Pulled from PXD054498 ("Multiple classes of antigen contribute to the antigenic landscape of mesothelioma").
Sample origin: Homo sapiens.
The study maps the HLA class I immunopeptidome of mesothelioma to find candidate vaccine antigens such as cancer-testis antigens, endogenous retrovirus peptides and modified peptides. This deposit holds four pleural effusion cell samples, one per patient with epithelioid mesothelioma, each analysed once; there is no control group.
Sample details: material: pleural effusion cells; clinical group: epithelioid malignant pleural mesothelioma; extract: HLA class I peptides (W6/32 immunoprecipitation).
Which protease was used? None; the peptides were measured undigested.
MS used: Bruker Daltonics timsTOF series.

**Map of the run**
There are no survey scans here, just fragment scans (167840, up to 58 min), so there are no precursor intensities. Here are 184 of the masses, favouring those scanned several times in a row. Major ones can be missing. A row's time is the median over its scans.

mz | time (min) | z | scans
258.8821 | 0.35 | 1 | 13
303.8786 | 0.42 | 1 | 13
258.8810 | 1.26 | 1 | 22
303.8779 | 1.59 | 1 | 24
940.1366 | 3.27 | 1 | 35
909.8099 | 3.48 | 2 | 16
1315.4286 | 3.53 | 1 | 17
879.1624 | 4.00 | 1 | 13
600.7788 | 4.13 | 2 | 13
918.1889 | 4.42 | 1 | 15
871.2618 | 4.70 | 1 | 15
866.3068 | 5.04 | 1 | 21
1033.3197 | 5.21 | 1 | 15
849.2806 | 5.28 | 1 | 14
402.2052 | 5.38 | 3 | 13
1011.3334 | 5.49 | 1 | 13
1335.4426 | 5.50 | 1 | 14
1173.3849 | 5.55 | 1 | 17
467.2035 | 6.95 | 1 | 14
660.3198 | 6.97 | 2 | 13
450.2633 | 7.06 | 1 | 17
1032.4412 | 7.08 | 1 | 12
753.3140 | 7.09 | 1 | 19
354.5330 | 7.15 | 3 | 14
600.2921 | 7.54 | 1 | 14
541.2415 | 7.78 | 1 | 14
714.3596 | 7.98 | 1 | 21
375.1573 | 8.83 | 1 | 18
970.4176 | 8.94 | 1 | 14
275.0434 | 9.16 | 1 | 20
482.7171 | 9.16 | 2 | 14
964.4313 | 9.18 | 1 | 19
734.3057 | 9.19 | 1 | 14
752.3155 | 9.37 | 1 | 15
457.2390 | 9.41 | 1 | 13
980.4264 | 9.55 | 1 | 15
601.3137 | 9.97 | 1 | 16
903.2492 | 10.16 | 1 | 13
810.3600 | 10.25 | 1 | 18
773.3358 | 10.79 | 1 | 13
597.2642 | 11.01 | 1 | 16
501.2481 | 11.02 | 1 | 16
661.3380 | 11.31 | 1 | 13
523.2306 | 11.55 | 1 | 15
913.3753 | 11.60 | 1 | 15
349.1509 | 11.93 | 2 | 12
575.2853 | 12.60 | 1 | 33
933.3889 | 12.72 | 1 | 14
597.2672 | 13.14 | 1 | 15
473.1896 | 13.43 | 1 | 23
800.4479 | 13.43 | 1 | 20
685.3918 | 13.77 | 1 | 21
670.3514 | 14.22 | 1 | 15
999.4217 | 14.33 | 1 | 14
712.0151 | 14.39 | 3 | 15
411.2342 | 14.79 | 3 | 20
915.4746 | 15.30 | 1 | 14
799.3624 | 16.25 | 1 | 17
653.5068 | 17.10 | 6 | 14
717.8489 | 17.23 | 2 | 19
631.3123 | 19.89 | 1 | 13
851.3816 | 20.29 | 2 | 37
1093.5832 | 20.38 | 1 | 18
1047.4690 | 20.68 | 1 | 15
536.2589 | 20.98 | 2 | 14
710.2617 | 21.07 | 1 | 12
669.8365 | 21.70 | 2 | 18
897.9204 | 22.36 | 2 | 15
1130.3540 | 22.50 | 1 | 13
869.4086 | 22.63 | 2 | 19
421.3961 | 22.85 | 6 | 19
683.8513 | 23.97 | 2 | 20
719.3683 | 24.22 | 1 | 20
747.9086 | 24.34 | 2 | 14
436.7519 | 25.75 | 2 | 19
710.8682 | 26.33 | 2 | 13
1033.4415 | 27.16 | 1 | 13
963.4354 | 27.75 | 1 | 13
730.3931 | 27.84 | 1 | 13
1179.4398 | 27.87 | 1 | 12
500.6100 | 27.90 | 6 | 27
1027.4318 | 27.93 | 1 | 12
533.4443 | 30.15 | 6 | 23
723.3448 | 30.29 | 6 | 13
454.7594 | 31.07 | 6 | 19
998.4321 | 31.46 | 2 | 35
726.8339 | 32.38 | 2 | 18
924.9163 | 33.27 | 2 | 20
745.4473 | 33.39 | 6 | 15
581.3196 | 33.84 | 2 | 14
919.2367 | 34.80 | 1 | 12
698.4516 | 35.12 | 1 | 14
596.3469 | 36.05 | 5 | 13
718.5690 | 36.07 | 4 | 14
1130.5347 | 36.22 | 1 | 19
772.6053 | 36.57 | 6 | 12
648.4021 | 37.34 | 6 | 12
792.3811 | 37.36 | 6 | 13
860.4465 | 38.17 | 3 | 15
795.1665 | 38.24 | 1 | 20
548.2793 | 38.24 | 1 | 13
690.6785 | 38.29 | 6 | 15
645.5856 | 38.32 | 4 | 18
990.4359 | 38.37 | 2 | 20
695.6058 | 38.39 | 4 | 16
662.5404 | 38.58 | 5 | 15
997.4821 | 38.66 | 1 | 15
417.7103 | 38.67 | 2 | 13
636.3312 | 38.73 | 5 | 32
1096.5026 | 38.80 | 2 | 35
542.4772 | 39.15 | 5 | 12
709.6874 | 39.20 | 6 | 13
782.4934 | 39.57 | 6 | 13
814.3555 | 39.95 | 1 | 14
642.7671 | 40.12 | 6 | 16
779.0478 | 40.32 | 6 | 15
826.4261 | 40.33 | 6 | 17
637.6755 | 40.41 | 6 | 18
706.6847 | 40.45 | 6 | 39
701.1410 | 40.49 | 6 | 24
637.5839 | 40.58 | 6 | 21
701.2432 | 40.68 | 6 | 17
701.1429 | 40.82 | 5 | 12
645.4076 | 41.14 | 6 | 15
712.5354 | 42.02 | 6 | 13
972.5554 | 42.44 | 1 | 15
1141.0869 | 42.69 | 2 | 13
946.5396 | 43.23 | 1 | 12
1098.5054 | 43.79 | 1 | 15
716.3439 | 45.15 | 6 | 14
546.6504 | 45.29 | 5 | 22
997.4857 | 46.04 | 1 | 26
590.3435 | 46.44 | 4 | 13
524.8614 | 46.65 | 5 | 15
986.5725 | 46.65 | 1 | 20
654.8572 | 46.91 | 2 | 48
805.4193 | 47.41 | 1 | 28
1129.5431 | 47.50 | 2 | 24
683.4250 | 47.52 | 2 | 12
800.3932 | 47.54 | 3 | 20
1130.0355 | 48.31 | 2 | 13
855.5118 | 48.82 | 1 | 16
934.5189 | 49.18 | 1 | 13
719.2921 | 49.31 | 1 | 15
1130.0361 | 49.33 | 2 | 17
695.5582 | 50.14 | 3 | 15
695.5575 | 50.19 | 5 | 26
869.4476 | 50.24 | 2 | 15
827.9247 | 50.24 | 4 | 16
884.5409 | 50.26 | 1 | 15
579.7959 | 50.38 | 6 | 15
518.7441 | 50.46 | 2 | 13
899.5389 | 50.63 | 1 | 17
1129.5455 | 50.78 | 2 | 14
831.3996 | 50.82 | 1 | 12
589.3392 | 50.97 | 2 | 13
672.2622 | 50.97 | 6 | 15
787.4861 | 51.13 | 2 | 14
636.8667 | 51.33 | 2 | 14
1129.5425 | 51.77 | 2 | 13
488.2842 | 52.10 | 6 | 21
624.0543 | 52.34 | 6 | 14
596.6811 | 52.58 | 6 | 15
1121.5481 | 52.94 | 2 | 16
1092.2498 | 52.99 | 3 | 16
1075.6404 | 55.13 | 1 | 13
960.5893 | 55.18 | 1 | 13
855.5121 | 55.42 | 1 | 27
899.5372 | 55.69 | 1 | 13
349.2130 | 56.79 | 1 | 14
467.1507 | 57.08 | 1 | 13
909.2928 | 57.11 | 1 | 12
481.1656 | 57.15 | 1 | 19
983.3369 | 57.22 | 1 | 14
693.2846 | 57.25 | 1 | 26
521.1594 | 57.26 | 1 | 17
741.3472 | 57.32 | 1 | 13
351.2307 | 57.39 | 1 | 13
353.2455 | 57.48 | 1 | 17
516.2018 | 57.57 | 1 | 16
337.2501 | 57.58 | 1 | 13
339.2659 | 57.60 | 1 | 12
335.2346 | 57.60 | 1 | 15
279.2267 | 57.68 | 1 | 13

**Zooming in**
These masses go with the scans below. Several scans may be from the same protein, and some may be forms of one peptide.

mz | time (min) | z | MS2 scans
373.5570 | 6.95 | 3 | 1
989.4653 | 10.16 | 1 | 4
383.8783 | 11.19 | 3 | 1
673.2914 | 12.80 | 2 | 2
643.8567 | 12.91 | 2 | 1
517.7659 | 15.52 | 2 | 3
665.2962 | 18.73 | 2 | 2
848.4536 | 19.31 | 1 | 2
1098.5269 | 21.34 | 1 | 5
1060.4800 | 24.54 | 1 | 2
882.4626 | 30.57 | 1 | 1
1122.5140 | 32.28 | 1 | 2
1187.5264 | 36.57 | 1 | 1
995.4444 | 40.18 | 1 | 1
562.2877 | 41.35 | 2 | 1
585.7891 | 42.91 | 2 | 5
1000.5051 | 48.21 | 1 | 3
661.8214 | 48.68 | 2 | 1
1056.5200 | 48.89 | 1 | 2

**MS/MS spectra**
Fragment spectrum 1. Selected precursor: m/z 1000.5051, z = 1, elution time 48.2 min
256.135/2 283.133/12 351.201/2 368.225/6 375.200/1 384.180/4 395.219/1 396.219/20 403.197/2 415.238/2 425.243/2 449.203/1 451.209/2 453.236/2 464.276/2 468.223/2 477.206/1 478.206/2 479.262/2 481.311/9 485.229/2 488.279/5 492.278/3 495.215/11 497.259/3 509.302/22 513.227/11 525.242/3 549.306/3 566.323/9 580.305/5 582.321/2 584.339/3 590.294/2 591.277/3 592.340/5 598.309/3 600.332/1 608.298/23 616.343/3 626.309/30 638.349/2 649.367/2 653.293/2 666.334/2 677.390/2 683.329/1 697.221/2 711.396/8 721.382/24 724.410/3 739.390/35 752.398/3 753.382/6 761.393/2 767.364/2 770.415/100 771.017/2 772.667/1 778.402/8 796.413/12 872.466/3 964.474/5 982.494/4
First choice: ETPGQILGW - 99%
From: NF-kappa-B inhibitor-like protein 1 (NFKBIL1, Q9UBC1)
Fragment assignments: 770.415 (y7), 739.390 (b7), 626.309 (b6), 721.382 (b7-18), 608.298 (b6-18), 509.302 (internal PGQIL), 396.219 (internal PGQI), 283.133 (internal PGQ), 796.413 (b8), 513.227 (b5), 495.215 (b5-18), 566.323 (internal PGQILG), 778.402 (b8-18), 711.396 (a7), 753.382 (y7-17), 488.279 (y4), 982.494 (precursor-18), 384.180 (internal TPGQ), 616.343 (y5), 598.309 (a6), 485.229 (a5), 375.200 (y3)

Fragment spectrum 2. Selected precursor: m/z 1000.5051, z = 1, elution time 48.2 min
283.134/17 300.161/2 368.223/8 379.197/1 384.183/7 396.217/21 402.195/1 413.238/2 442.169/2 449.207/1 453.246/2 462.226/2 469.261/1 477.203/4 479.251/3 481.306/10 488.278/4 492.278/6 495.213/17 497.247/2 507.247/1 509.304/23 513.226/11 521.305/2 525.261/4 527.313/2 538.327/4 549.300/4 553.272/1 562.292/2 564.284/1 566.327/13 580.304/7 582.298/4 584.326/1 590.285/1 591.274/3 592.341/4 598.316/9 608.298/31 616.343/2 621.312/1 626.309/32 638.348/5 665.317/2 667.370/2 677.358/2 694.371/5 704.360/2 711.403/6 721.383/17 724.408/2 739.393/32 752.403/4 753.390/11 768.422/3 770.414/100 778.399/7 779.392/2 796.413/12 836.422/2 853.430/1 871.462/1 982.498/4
Same precursor as scan 1 and at about the same time. The peaks in common include scan 1's b5, b6, b7, b8, y4, y5 and y7.
First choice: ETPGQILGW - 99%
From: NF-kappa-B inhibitor-like protein 1 (NFKBIL1, Q9UBC1)
Fragment assignments: 770.414 (y7), 626.309 (b6), 739.393 (b7), 608.298 (b6-18), 509.304 (internal PGQIL), 396.217 (internal PGQI), 495.213 (b5-18), 283.134 (internal PGQ), 721.383 (b7-18), 566.327 (internal PGQILG), 796.413 (b8), 753.390 (y7-17), 513.226 (b5), 598.316 (a6), 384.183 (internal TPGQ), 778.399 (b8-18), 711.403 (a7), 982.498 (precursor-18), 488.278 (y4), 768.422 (a8), 779.392 (b8-17), 616.343 (y5), 871.462 (y8)

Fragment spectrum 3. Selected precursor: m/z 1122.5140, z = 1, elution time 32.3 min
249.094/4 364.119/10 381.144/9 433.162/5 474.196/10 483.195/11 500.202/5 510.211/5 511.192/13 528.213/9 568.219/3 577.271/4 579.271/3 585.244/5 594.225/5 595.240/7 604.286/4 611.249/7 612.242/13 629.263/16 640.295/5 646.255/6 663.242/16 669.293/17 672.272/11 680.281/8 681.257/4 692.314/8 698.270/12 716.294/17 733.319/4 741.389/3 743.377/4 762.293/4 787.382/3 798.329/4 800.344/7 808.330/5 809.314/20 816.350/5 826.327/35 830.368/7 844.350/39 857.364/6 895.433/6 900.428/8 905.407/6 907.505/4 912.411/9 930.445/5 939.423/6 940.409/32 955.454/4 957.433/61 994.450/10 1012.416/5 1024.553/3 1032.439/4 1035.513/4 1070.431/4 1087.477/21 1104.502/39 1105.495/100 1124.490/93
First choice: QHDFTSQIF - 99%
From: Transducin-like enhancer protein 3 (TLE3, Q04726) (or a close relative)
Fragment assignments: 1105.495 (precursor-17), 957.433 (b8), 844.350 (b7), 1104.502 (precursor-18), 826.327 (b7-18), 940.409 (b8-17), 716.294 (b6), 629.263 (b5), 511.192 (b4-17), 612.242 (b5-17), 994.450 (y8), 381.144 (b3), 528.213 (b4), 611.249 (b5-18), 939.423 (b8-18), 510.211 (b4-18), 816.350 (a7)

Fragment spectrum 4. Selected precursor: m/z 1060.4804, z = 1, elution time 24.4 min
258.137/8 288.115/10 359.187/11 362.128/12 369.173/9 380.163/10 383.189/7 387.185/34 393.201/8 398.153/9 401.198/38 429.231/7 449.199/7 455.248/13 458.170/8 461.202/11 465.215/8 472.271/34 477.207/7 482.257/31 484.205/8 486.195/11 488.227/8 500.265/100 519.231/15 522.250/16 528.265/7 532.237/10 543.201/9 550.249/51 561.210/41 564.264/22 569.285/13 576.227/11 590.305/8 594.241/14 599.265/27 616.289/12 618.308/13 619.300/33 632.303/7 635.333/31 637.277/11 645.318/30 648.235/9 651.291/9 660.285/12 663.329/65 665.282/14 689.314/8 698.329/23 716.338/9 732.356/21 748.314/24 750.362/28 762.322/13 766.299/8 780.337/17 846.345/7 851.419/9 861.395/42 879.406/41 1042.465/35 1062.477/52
First choice: ITADVYSEY - 99%
From: Transmembrane anterior posterior transformation protein 1 homolog (TAPT1, Q6NXT6)
Fragment assignments: 500.265 (b5), 663.329 (b6), 861.395 (b8-18), 879.406 (b8), 561.210 (y4), 401.198 (b4), 1042.465 (precursor-18), 387.185 (internal TADV), 472.271 (a5), 482.257 (b5-18), 635.333 (a6), 645.318 (b6-18), 750.362 (b7), 732.356 (b7-18), 660.285 (y5), 288.115 (internal TAD), 543.201 (y4-18), 398.153 (y3), 851.419 (a8), 383.189 (b4-18), 449.199 (internal ADVY), 846.345 (y7)

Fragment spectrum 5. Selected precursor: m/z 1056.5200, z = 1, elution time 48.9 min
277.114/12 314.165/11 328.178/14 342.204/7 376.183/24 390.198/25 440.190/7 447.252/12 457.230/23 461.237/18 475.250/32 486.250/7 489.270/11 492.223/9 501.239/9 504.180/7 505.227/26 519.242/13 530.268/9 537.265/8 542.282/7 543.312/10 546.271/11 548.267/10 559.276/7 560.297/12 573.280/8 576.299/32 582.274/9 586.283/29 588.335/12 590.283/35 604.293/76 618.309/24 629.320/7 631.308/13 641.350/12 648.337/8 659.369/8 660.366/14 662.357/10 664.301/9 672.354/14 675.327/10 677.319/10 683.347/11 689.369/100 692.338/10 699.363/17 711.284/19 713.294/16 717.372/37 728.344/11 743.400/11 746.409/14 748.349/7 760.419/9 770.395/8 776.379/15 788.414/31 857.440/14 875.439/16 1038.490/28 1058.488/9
First choice: EVVFELASY - 99%
From: FERM domain-containing protein 4A (FRMD4A, Q9P2Q2)
Fragment assignments: 604.293 (b5), 717.372 (b6), 475.250 (b4), 576.299 (a5), 788.414 (b7), 586.283 (b5-18), 1038.490 (precursor-18), 390.198 (internal FEL), 376.183 (internal VFE), 457.230 (b4-18), 461.237 (internal FELA), 699.363 (b6-18), 875.439 (b8), 857.440 (b8-18), 328.178 (b3), 447.252 (a4), 314.165 (internal ELA), 489.270 (internal VFEL), 760.419 (a7), 582.274 (y5), 770.395 (b7-18)

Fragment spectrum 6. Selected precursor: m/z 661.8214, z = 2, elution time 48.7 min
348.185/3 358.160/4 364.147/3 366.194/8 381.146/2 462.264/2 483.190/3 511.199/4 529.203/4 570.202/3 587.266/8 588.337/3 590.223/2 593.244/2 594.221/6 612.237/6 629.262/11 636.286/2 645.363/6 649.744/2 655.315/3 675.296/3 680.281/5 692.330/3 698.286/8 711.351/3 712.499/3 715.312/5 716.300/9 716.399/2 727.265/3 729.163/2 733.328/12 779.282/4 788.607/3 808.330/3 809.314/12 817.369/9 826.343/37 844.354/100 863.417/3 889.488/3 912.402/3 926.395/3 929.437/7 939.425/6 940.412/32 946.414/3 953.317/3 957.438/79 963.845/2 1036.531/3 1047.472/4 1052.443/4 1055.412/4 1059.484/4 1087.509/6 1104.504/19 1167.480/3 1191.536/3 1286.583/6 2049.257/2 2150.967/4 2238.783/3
Relative to scan 3, this peptide measures about 200.12 Da heavier. Recurring here: scan 3's b3, b5, b6, b7 and b8.
First choice: QHDFTSQIFSL - 99%
From: Transducin-like enhancer protein 3 (TLE3, Q04726) (or a close relative)
Fragment assignments: 844.354 (b7), 957.438 (b8), 826.343 (b7-18), 940.412 (b8-17), 1104.504 (b9), 629.262 (b5), 716.300 (b6), 366.194 (y3), 698.286 (b6-18), 587.266 (b10-18^2), 929.437 (a8), 612.237 (b5-17), 939.425 (b8-18), 1191.536 (b10), 348.185 (y3-18), 364.147 (internal DFT), 381.146 (b3)

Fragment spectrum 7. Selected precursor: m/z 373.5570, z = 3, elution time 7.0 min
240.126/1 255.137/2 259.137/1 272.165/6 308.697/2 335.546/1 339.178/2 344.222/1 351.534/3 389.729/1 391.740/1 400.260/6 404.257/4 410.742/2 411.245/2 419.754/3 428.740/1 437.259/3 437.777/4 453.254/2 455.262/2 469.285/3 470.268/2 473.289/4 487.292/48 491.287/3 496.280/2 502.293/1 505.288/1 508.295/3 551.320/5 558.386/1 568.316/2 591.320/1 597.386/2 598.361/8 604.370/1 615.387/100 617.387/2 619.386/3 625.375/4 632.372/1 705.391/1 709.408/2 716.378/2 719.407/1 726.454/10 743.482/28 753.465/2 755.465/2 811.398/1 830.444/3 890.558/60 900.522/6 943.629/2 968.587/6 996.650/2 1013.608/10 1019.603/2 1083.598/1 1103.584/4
First choice: DIFKKSKPR - 98%
From: Inner centromere protein (INCENP, Q9NQS7)
Fragment assignments: 615.387 (y5), 890.558 (y7), 487.292 (y4), 743.482 (y6), 726.454 (y6-17), 598.361 (y5-17), 272.165 (y2), 400.260 (y3), 404.257 (internal FKK), 830.444 (b7-17), 437.259 (y7-17^2), 491.287 (internal FKKS), 469.285 (y4-18), 597.386 (y5-18), 255.137 (y2-17), 470.268 (y4-17), 344.222 (internal KKS), 719.407 (b6), 632.372 (b5), 604.370 (a5)

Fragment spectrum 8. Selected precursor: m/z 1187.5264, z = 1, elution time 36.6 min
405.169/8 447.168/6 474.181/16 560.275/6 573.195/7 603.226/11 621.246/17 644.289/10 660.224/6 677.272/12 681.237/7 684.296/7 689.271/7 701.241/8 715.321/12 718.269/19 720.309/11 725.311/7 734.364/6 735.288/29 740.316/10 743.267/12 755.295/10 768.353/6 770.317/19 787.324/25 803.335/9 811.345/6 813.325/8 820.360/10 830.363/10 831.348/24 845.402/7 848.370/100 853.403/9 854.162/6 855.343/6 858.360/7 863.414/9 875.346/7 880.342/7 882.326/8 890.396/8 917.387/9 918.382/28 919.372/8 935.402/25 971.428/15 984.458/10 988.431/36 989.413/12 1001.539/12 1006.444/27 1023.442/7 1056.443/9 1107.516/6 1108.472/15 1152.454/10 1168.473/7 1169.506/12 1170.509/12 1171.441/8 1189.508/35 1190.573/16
First choice: DTQEFNLSAY - 90%
From: Dual specificity protein phosphatase 3 (DUSP3, P51452)
Fragment assignments: 848.370 (b7), 988.431 (b9-18), 735.288 (b6), 918.382 (b8-17), 1006.444 (b9), 935.402 (b8), 831.348 (b7-17), 621.246 (b5), 474.181 (b4), 1170.509 (precursor-18 isotope), 1169.506 (precursor-18), 989.413 (b9-17), 830.363 (b7-18), 917.387 (b8-18), 405.169 (internal QEF), 919.372 (b8-17 isotope)

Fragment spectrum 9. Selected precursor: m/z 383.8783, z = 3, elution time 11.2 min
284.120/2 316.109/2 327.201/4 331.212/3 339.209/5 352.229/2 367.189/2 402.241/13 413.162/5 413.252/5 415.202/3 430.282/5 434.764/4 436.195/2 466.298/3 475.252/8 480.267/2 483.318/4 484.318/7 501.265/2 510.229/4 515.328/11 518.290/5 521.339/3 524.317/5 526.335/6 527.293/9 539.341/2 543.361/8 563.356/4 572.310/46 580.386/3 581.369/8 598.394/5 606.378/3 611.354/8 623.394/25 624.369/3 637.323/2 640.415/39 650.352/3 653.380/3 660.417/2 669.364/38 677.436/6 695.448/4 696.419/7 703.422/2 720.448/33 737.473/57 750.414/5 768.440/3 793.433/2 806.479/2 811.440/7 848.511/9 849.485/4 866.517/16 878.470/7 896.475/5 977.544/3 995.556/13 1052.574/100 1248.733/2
First choice: PGEEPPIVRR - 99%
From: FERM domain-containing protein 4A (FRMD4A, Q9P2Q2)
Fragment assignments: 1052.574 (y9), 737.473 (y6), 640.415 (y5), 720.448 (y6-17), 623.394 (y5-17), 866.517 (y7), 995.556 (y8), 848.511 (y7-18), 543.361 (y4), 526.335 (y4-17), 413.162 (b4), 413.252 (y3-17), 518.290 (y9-17^2), 430.282 (y3), 849.485 (y7-17), 510.229 (b5), 563.356 (internal PPIVR), 977.544 (y8-18), 331.212 (y2), 316.109 (internal GEE), 284.120 (b3)

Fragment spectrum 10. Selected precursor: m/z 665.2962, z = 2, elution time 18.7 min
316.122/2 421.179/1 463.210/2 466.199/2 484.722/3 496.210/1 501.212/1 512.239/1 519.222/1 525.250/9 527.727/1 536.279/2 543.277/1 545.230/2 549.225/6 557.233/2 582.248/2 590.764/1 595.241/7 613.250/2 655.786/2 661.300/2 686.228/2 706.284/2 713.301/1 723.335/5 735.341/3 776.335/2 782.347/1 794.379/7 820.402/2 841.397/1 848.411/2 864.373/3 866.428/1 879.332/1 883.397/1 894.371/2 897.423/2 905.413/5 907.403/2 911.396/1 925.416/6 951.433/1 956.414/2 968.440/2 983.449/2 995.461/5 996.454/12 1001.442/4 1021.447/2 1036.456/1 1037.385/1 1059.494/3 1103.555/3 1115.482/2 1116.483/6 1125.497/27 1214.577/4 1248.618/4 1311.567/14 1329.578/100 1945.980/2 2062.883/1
First choice: DVNHEKAMAEW - 99%
From: Splicing regulator SDE2 (SDE2, Q6IQ49)
Fragment assignments: 1329.578 (precursor), 1125.497 (b10), 996.454 (b9), 794.379 (b7), 595.241 (b5), 925.416 (b8), 723.335 (b6), 1001.442 (y8), 1214.577 (y10), 864.373 (y7), 735.341 (y6), 907.403 (b8-18), 983.449 (y8-18), 463.210 (b8^2), 316.122 (y2-18), 968.440 (a9), 466.199 (b4), 1115.482 (y9), 897.423 (a8), 501.212 (y8^2)

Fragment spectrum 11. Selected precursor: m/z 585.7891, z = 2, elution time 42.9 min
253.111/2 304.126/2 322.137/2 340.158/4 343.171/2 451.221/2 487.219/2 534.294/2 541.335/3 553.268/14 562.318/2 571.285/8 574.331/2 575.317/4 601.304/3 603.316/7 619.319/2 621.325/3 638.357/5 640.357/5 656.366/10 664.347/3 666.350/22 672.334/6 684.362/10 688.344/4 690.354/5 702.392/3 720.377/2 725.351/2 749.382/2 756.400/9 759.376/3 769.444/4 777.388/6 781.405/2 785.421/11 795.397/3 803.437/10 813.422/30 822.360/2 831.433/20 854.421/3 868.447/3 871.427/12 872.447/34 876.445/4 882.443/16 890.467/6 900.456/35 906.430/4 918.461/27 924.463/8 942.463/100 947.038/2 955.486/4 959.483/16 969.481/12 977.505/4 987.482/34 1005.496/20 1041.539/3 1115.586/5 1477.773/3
First choice: EVADRLFSSF - 99%
From: Transmembrane anterior posterior transformation protein 1 homolog (TAPT1, Q6NXT6)
Fragment assignments: 942.463 (y8), 900.456 (b8-18), 987.482 (b9-18), 813.422 (b7-18), 918.461 (b8), 666.350 (b6-18), 831.433 (b7), 1005.496 (b9), 553.268 (b5-18), 871.427 (y7), 684.362 (b6), 656.366 (a6), 803.437 (a7), 756.400 (y6), 924.463 (y8-18), 571.285 (b5), 890.467 (a8), 977.505 (a9), 1041.539 (y9), 253.111 (y2), 343.171 (internal ADR), 322.137 (y3-18), 487.219 (y4), 451.221 (b8-17^2)

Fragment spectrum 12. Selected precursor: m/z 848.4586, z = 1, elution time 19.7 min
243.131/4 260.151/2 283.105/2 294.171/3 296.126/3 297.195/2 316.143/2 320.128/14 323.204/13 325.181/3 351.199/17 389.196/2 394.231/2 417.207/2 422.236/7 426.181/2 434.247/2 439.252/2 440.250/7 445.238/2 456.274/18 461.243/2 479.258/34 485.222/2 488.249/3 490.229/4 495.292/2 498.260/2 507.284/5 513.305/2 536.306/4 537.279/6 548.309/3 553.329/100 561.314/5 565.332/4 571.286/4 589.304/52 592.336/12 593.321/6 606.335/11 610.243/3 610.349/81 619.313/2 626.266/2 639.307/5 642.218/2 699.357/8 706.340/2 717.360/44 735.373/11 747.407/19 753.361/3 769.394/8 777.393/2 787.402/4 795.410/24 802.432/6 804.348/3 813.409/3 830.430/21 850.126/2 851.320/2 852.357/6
First choice: THGPPVQL - 99%
From: Transducin-like enhancer protein 3 (TLE3, Q04726)
Fragment assignments: 553.329 (y5), 610.349 (y6), 589.304 (b6), 717.360 (b7), 830.430 (precursor-18), 747.407 (y7), 456.274 (y4), 351.199 (internal GPPV), 699.357 (b7-18), 422.236 (internal PPVQ), 593.321 (y6-17), 561.314 (a6), 536.306 (y5-17), 571.286 (b6-18), 490.229 (b5), 325.181 (internal PVQ), 439.252 (y4-17)

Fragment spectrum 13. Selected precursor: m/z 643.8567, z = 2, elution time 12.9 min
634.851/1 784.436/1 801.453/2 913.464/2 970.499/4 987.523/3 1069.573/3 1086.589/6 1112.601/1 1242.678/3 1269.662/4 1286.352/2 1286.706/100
First choice: TVVGENGSVLRR - 90%
From: Inner centromere protein (INCENP, Q9NQS7)
Fragment assignments: 1286.706 (precursor), 1086.589 (y10), 970.499 (y9-17), 1069.573 (y10-17), 987.523 (y9), 913.464 (y8-17), 801.453 (y7), 634.851 (precursor-18^2), 784.436 (y7-17), 1112.601 (b11)

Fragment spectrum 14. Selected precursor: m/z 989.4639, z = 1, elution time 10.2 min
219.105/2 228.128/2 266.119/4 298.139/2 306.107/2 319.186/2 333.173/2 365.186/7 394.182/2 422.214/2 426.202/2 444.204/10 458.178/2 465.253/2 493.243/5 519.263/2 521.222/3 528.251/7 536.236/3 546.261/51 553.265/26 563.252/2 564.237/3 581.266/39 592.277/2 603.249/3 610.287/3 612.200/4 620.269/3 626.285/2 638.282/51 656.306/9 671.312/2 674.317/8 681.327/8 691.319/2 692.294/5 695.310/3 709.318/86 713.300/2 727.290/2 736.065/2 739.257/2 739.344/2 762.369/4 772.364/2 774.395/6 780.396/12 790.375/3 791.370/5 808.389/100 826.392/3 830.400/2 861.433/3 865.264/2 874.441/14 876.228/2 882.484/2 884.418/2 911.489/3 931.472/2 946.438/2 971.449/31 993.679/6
First choice: DTVQHGAVY - 99%
From: Splicing regulator SDE2 (SDE2, Q6IQ49)
Fragment assignments: 808.389 (b8), 709.318 (b7), 638.282 (b6), 546.261 (y5), 581.266 (b5), 971.449 (precursor-18), 553.265 (a5), 780.396 (a8), 444.204 (b4), 681.327 (a7), 674.317 (y6), 365.186 (internal VQH), 692.294 (b7-17), 266.119 (internal QH), 620.269 (b6-18), 790.375 (b8-18), 564.237 (b5-17), 610.287 (a6), 228.128 (internal VQ), 422.214 (internal VQHG), 563.252 (b5-18), 394.182 (internal QHGA)

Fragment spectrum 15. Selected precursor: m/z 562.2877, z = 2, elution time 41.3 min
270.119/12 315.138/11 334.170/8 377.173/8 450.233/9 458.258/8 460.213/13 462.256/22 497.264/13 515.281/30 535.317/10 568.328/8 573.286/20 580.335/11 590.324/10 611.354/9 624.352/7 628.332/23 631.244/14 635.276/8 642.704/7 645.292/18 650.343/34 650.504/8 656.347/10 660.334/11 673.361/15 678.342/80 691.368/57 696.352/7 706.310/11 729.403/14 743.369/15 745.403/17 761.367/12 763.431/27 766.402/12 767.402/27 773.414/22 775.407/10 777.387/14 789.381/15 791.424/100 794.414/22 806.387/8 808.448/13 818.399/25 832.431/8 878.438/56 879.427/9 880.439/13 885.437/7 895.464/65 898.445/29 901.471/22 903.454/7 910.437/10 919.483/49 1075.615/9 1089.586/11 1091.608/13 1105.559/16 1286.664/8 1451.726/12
First choice: DLTKGYLQW - 99%
From: Phosphatidate phosphatase LPIN3 (LPIN3, Q9BQK8)
Fragment assignments: 791.424 (b7), 678.342 (b6), 895.464 (y7), 878.438 (y7-17), 919.483 (b8), 650.343 (a6), 515.281 (b5), 763.431 (a7), 773.414 (b7-18), 794.414 (y6), 901.471 (b8-18), 777.387 (y6-17), 497.264 (b5-18), 315.138 (y2-18), 660.334 (b6-18), 450.233 (internal TKGY), 879.427 (y7-17 isotope), 458.258 (b4), 334.170 (internal GYL)

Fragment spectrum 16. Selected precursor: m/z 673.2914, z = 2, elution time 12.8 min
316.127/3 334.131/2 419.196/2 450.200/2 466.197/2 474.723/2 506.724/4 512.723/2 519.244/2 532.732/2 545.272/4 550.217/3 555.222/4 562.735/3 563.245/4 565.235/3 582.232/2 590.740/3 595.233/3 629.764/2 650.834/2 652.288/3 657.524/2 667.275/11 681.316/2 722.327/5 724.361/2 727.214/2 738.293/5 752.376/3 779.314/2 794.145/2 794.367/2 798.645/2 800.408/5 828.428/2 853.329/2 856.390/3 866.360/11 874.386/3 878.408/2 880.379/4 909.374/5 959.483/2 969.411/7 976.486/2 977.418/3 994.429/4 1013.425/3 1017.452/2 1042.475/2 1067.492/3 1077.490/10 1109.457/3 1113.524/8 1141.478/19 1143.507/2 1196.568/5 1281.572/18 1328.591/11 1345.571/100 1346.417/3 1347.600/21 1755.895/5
Against scan 10, the neutral mass is about 15.99 Da heavier. The peaks in common include that scan's b4, b5 and b7. Moved by the same mass: that scan's b10 to 1141.478, y7 to 880.379, y8 to 1017.452.
First choice: DVNHEKAM[+15.9949]AEW - 90%
From: Splicing regulator SDE2 (SDE2, Q6IQ49)
Fragment assignments: 1345.571 (precursor), 1141.478 (b10), 1077.490 (b10-64), 880.379 (y7), 506.724 (b9^2), 994.429 (b9-18), 316.127 (y2-18), 595.233 (b5), 562.735 (b10-17^2), 794.367 (b7), 466.197 (b4), 1017.452 (y8), 334.131 (y2)

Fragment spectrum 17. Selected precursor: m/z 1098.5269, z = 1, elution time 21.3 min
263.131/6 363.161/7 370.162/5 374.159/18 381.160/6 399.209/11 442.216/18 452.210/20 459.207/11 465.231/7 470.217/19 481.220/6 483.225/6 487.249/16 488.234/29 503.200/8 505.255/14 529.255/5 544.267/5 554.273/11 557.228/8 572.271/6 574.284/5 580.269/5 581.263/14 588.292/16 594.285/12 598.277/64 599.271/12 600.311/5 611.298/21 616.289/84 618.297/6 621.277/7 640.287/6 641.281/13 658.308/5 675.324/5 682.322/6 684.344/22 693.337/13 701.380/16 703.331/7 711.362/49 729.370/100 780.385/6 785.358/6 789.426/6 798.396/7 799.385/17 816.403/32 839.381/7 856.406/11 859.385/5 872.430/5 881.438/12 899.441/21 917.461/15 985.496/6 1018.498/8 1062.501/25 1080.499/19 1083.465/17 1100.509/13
First choice: EISSAQISTY - 99%
From: Ciliogenesis and planar polarity effector 1 (CPLANE1, Q9H799)
Fragment assignments: 729.370 (b7), 616.289 (b6), 598.277 (b6-18), 711.362 (b7-18), 816.403 (b8), 488.234 (b5), 899.441 (b9-18), 611.298 (y5), 470.217 (b5-18), 1080.499 (precursor-18), 374.159 (internal SSAQ), 799.385 (b8-17), 588.292 (a6), 701.380 (a7), 917.461 (b9), 599.271 (b6-17), 594.285 (y5-17), 856.406 (y8), 465.231 (y4-18), 798.396 (b8-18), 839.381 (y8-17), 682.322 (y6), 483.225 (y4), 370.162 (y3)

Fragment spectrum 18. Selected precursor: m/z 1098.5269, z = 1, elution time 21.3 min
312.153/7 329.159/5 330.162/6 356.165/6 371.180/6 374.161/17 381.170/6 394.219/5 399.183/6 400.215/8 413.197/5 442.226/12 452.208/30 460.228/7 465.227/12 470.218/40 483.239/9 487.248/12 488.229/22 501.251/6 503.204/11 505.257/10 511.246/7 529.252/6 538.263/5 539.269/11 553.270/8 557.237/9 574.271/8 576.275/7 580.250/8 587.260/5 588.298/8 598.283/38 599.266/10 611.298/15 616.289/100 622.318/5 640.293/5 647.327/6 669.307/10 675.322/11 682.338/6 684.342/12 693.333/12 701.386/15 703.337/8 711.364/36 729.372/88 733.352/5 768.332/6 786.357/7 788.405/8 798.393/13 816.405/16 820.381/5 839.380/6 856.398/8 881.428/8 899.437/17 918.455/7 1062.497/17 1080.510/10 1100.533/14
Same precursor as scan 17 and at about the same time. The peaks in common include that scan's b5, b6, b7, b8, y5, y6 and y8.
First choice: EISSAQISTY - 99%
From: Ciliogenesis and planar polarity effector 1 (CPLANE1, Q9H799)
Fragment assignments: 616.289 (b6), 729.372 (b7), 470.218 (b5-18), 598.283 (b6-18), 711.364 (b7-18), 488.229 (b5), 374.161 (internal SSAQ), 899.437 (b9-18), 816.405 (b8), 611.298 (y5), 701.386 (a7), 798.393 (b8-18), 465.227 (y4-18), 599.266 (b6-17), 1080.510 (precursor-18), 483.239 (y4), 856.398 (y8), 400.215 (internal SAQI), 588.298 (a6), 788.405 (a8), 682.338 (y6), 839.380 (y8-17), 330.162 (b3)

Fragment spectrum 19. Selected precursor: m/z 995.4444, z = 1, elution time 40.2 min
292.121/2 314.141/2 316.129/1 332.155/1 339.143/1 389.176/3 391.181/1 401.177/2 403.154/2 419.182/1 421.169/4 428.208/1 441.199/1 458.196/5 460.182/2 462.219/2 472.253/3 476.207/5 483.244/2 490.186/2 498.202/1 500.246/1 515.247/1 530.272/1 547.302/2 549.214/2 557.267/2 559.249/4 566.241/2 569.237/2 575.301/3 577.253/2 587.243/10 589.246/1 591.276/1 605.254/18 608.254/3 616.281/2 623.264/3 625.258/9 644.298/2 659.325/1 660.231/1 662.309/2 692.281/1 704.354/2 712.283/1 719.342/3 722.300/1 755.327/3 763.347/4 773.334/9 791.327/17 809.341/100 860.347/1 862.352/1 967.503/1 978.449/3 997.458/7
First choice: SVPSFGSEW - 99%
From: Plasma alpha-L-fucosidase (FUCA2, Q9BTY2)
Fragment assignments: 809.341 (y7), 605.254 (internal PSFGSE), 625.258 (y5), 773.334 (b8-18), 476.207 (internal PSFGS), 421.169 (y3), 389.176 (internal PSFG), 644.298 (b7-18), 662.309 (b7), 557.267 (b6-18), 403.154 (y3-18), 460.182 (y4-18), 316.129 (y2-18), 332.155 (internal PSF), 500.246 (b5-18), 712.283 (y6)

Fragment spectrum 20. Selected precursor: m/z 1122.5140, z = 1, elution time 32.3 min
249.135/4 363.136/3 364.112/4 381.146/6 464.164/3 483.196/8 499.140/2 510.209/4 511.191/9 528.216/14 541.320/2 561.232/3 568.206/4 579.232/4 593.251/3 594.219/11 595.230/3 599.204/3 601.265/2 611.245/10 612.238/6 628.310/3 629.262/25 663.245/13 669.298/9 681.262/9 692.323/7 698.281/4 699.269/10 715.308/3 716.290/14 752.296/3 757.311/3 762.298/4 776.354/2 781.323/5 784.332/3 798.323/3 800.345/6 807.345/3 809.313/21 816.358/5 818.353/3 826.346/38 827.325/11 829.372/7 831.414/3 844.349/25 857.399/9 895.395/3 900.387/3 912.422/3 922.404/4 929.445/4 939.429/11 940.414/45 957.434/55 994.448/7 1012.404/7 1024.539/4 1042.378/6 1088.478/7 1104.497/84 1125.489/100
The same precursor as scan 3 and at about the same time. Shared peaks include that scan's b3, b4, b5, b6, b7, b8 and y8.
First choice: QHDFTSQIF - 99%
From: Transducin-like enhancer protein 3 (TLE3, Q04726) (or a close relative)
Fragment assignments: 1104.497 (precursor-18), 957.434 (b8), 940.414 (b8-17), 826.346 (b7-18), 629.262 (b5), 844.349 (b7), 716.290 (b6), 528.216 (b4), 827.325 (b7-17), 939.429 (b8-18), 699.269 (b6-17), 611.245 (b5-18), 857.399 (y7), 511.191 (b4-17), 994.448 (y8), 381.146 (b3), 612.238 (b5-17), 816.358 (a7), 929.445 (a8), 698.281 (b6-18), 510.209 (b4-18), 601.265 (a5)

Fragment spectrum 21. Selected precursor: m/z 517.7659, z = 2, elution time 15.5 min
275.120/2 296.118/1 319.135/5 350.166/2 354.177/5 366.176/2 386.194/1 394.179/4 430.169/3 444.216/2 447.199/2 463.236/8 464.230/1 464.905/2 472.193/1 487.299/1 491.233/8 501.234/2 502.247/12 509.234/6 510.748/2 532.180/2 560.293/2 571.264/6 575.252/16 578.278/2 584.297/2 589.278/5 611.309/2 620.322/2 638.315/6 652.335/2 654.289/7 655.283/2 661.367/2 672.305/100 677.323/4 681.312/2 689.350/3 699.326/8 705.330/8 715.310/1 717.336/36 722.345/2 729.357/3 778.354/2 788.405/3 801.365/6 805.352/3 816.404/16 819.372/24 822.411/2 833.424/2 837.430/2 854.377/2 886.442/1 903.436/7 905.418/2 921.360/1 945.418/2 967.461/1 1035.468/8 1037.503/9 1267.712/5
First choice: HHGAVSQVSL - 80% / HHLNSQVSL - 10%
Fragment assignments for the first candidate: 717.336 (b7), 816.404 (b8), 502.247 (b5), 699.326 (b7-18), 903.436 (b9), 571.264 (b6-18), 589.278 (b6), 689.350 (a7), 788.405 (a8), 275.120 (b2), 350.166 (b7-18^2), 386.194 (internal AVSQ)
Probably mixed in: SEFPGAQHY/2 at m/z 518.23, with 319.135 (y2), 447.199 (y3), 575.252 (y5), 672.305 (y6), 819.372 (y7), 854.377 (b8)

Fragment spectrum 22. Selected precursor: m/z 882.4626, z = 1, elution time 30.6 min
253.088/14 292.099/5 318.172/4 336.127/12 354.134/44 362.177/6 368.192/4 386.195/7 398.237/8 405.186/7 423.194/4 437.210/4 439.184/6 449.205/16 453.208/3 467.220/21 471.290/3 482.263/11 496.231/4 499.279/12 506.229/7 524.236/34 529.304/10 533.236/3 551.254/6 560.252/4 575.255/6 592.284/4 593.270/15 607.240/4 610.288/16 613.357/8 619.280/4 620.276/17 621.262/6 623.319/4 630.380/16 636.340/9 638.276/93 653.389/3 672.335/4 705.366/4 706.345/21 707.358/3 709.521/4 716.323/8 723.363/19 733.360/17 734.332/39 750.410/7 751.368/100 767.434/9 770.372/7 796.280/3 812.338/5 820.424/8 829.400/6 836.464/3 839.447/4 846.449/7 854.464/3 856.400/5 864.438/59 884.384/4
First choice: DHTLGNII - 99%
From: DNA-directed RNA polymerase II subunit RPB11-b2 (POLR2J3, Q9H1A7) (or a close relative)
Fragment assignments: 751.368 (b7), 638.276 (b6), 864.438 (precursor-18), 354.134 (b3), 734.332 (b7-17), 524.236 (b5), 467.220 (b4), 723.363 (a7), 733.360 (b7-18), 620.276 (b6-18), 610.288 (a6), 449.205 (b4-18), 630.380 (y6), 253.088 (b2), 767.434 (y7), 398.237 (y4-18), 613.357 (y6-17), 750.410 (y7-17), 386.195 (internal TLGN), 506.229 (b5-18), 621.262 (b6-17)

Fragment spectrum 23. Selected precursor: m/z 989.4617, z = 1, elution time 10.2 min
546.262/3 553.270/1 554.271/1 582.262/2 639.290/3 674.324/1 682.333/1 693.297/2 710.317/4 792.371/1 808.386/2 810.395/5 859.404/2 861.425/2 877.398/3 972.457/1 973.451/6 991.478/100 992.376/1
The same precursor as scan 14 and at about the same time. The peaks in common include scan 14's b8, y5 and y6.
First choice: DTVQHGAVY - 90%
From: Splicing regulator SDE2 (SDE2, Q6IQ49)
Fragment assignments: 546.262 (y5), 808.386 (b8), 972.457 (precursor-17), 674.324 (y6)

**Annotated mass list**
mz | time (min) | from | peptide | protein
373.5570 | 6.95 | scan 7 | DIFKKSKPR | INCENP
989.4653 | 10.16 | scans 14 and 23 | DTVQHGAVY | SDE2
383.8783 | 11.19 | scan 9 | PGEEPPIVRR | FRMD4A
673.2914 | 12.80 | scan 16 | DVNHEKAM[+15.9949]AEW | SDE2
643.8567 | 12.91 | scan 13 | TVVGENGSVLRR | INCENP
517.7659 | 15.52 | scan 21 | HHGAVSQVSL (uncertain) | -
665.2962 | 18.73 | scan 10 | DVNHEKAMAEW | SDE2
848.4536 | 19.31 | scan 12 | THGPPVQL | TLE3
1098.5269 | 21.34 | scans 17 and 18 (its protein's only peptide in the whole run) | EISSAQISTY | CPLANE1 (rests on one peptide)
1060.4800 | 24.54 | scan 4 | ITADVYSEY | TAPT1
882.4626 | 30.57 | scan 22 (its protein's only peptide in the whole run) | DHTLGNII | POLR2J3 (or a close relative) (rests on one peptide)
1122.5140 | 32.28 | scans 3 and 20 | QHDFTSQIF | TLE3 (or a close relative)
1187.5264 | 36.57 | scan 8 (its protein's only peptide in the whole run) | DTQEFNLSAY | DUSP3 (rests on one peptide)
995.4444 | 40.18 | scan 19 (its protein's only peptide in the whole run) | SVPSFGSEW | FUCA2 (rests on one peptide)
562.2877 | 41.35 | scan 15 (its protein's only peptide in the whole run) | DLTKGYLQW | LPIN3 (rests on one peptide)
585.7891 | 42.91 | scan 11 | EVADRLFSSF | TAPT1
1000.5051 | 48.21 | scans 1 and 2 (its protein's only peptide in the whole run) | ETPGQILGW | NFKBIL1 (rests on one peptide)
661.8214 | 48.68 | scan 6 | QHDFTSQIFSL | TLE3 (or a close relative)
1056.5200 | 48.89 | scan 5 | EVVFELASY | FRMD4A

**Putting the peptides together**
- Scans 3, 6, 12 and 20: 3 peptides of Transducin-like enhancer protein 3 (TLE3, Q04726). These scans cover residues 137-144 and 655-665 of its 772 residues. 2 of the peptides could also come from a close relative.
- Scans 4 and 11: 2 peptides of Transmembrane anterior posterior transformation protein 1 homolog (TAPT1, Q6NXT6). These scans cover residues 204-213 and 366-374 of its 567 residues.
- Scans 5 and 9: 2 peptides of FERM domain-containing protein 4A (FRMD4A, Q9P2Q2). These scans cover residues 136-144 and 431-440 of its 1039 residues.
- Scans 7 and 13: 2 peptides of Inner centromere protein (INCENP, Q9NQS7). These scans cover residues 112-123 and 879-887 of its 918 residues.
- Scans 10, 14, 16 and 23: 2 peptides of Splicing regulator SDE2 (SDE2, Q6IQ49). These scans cover residues 60-68 and 111-121 of its 451 residues.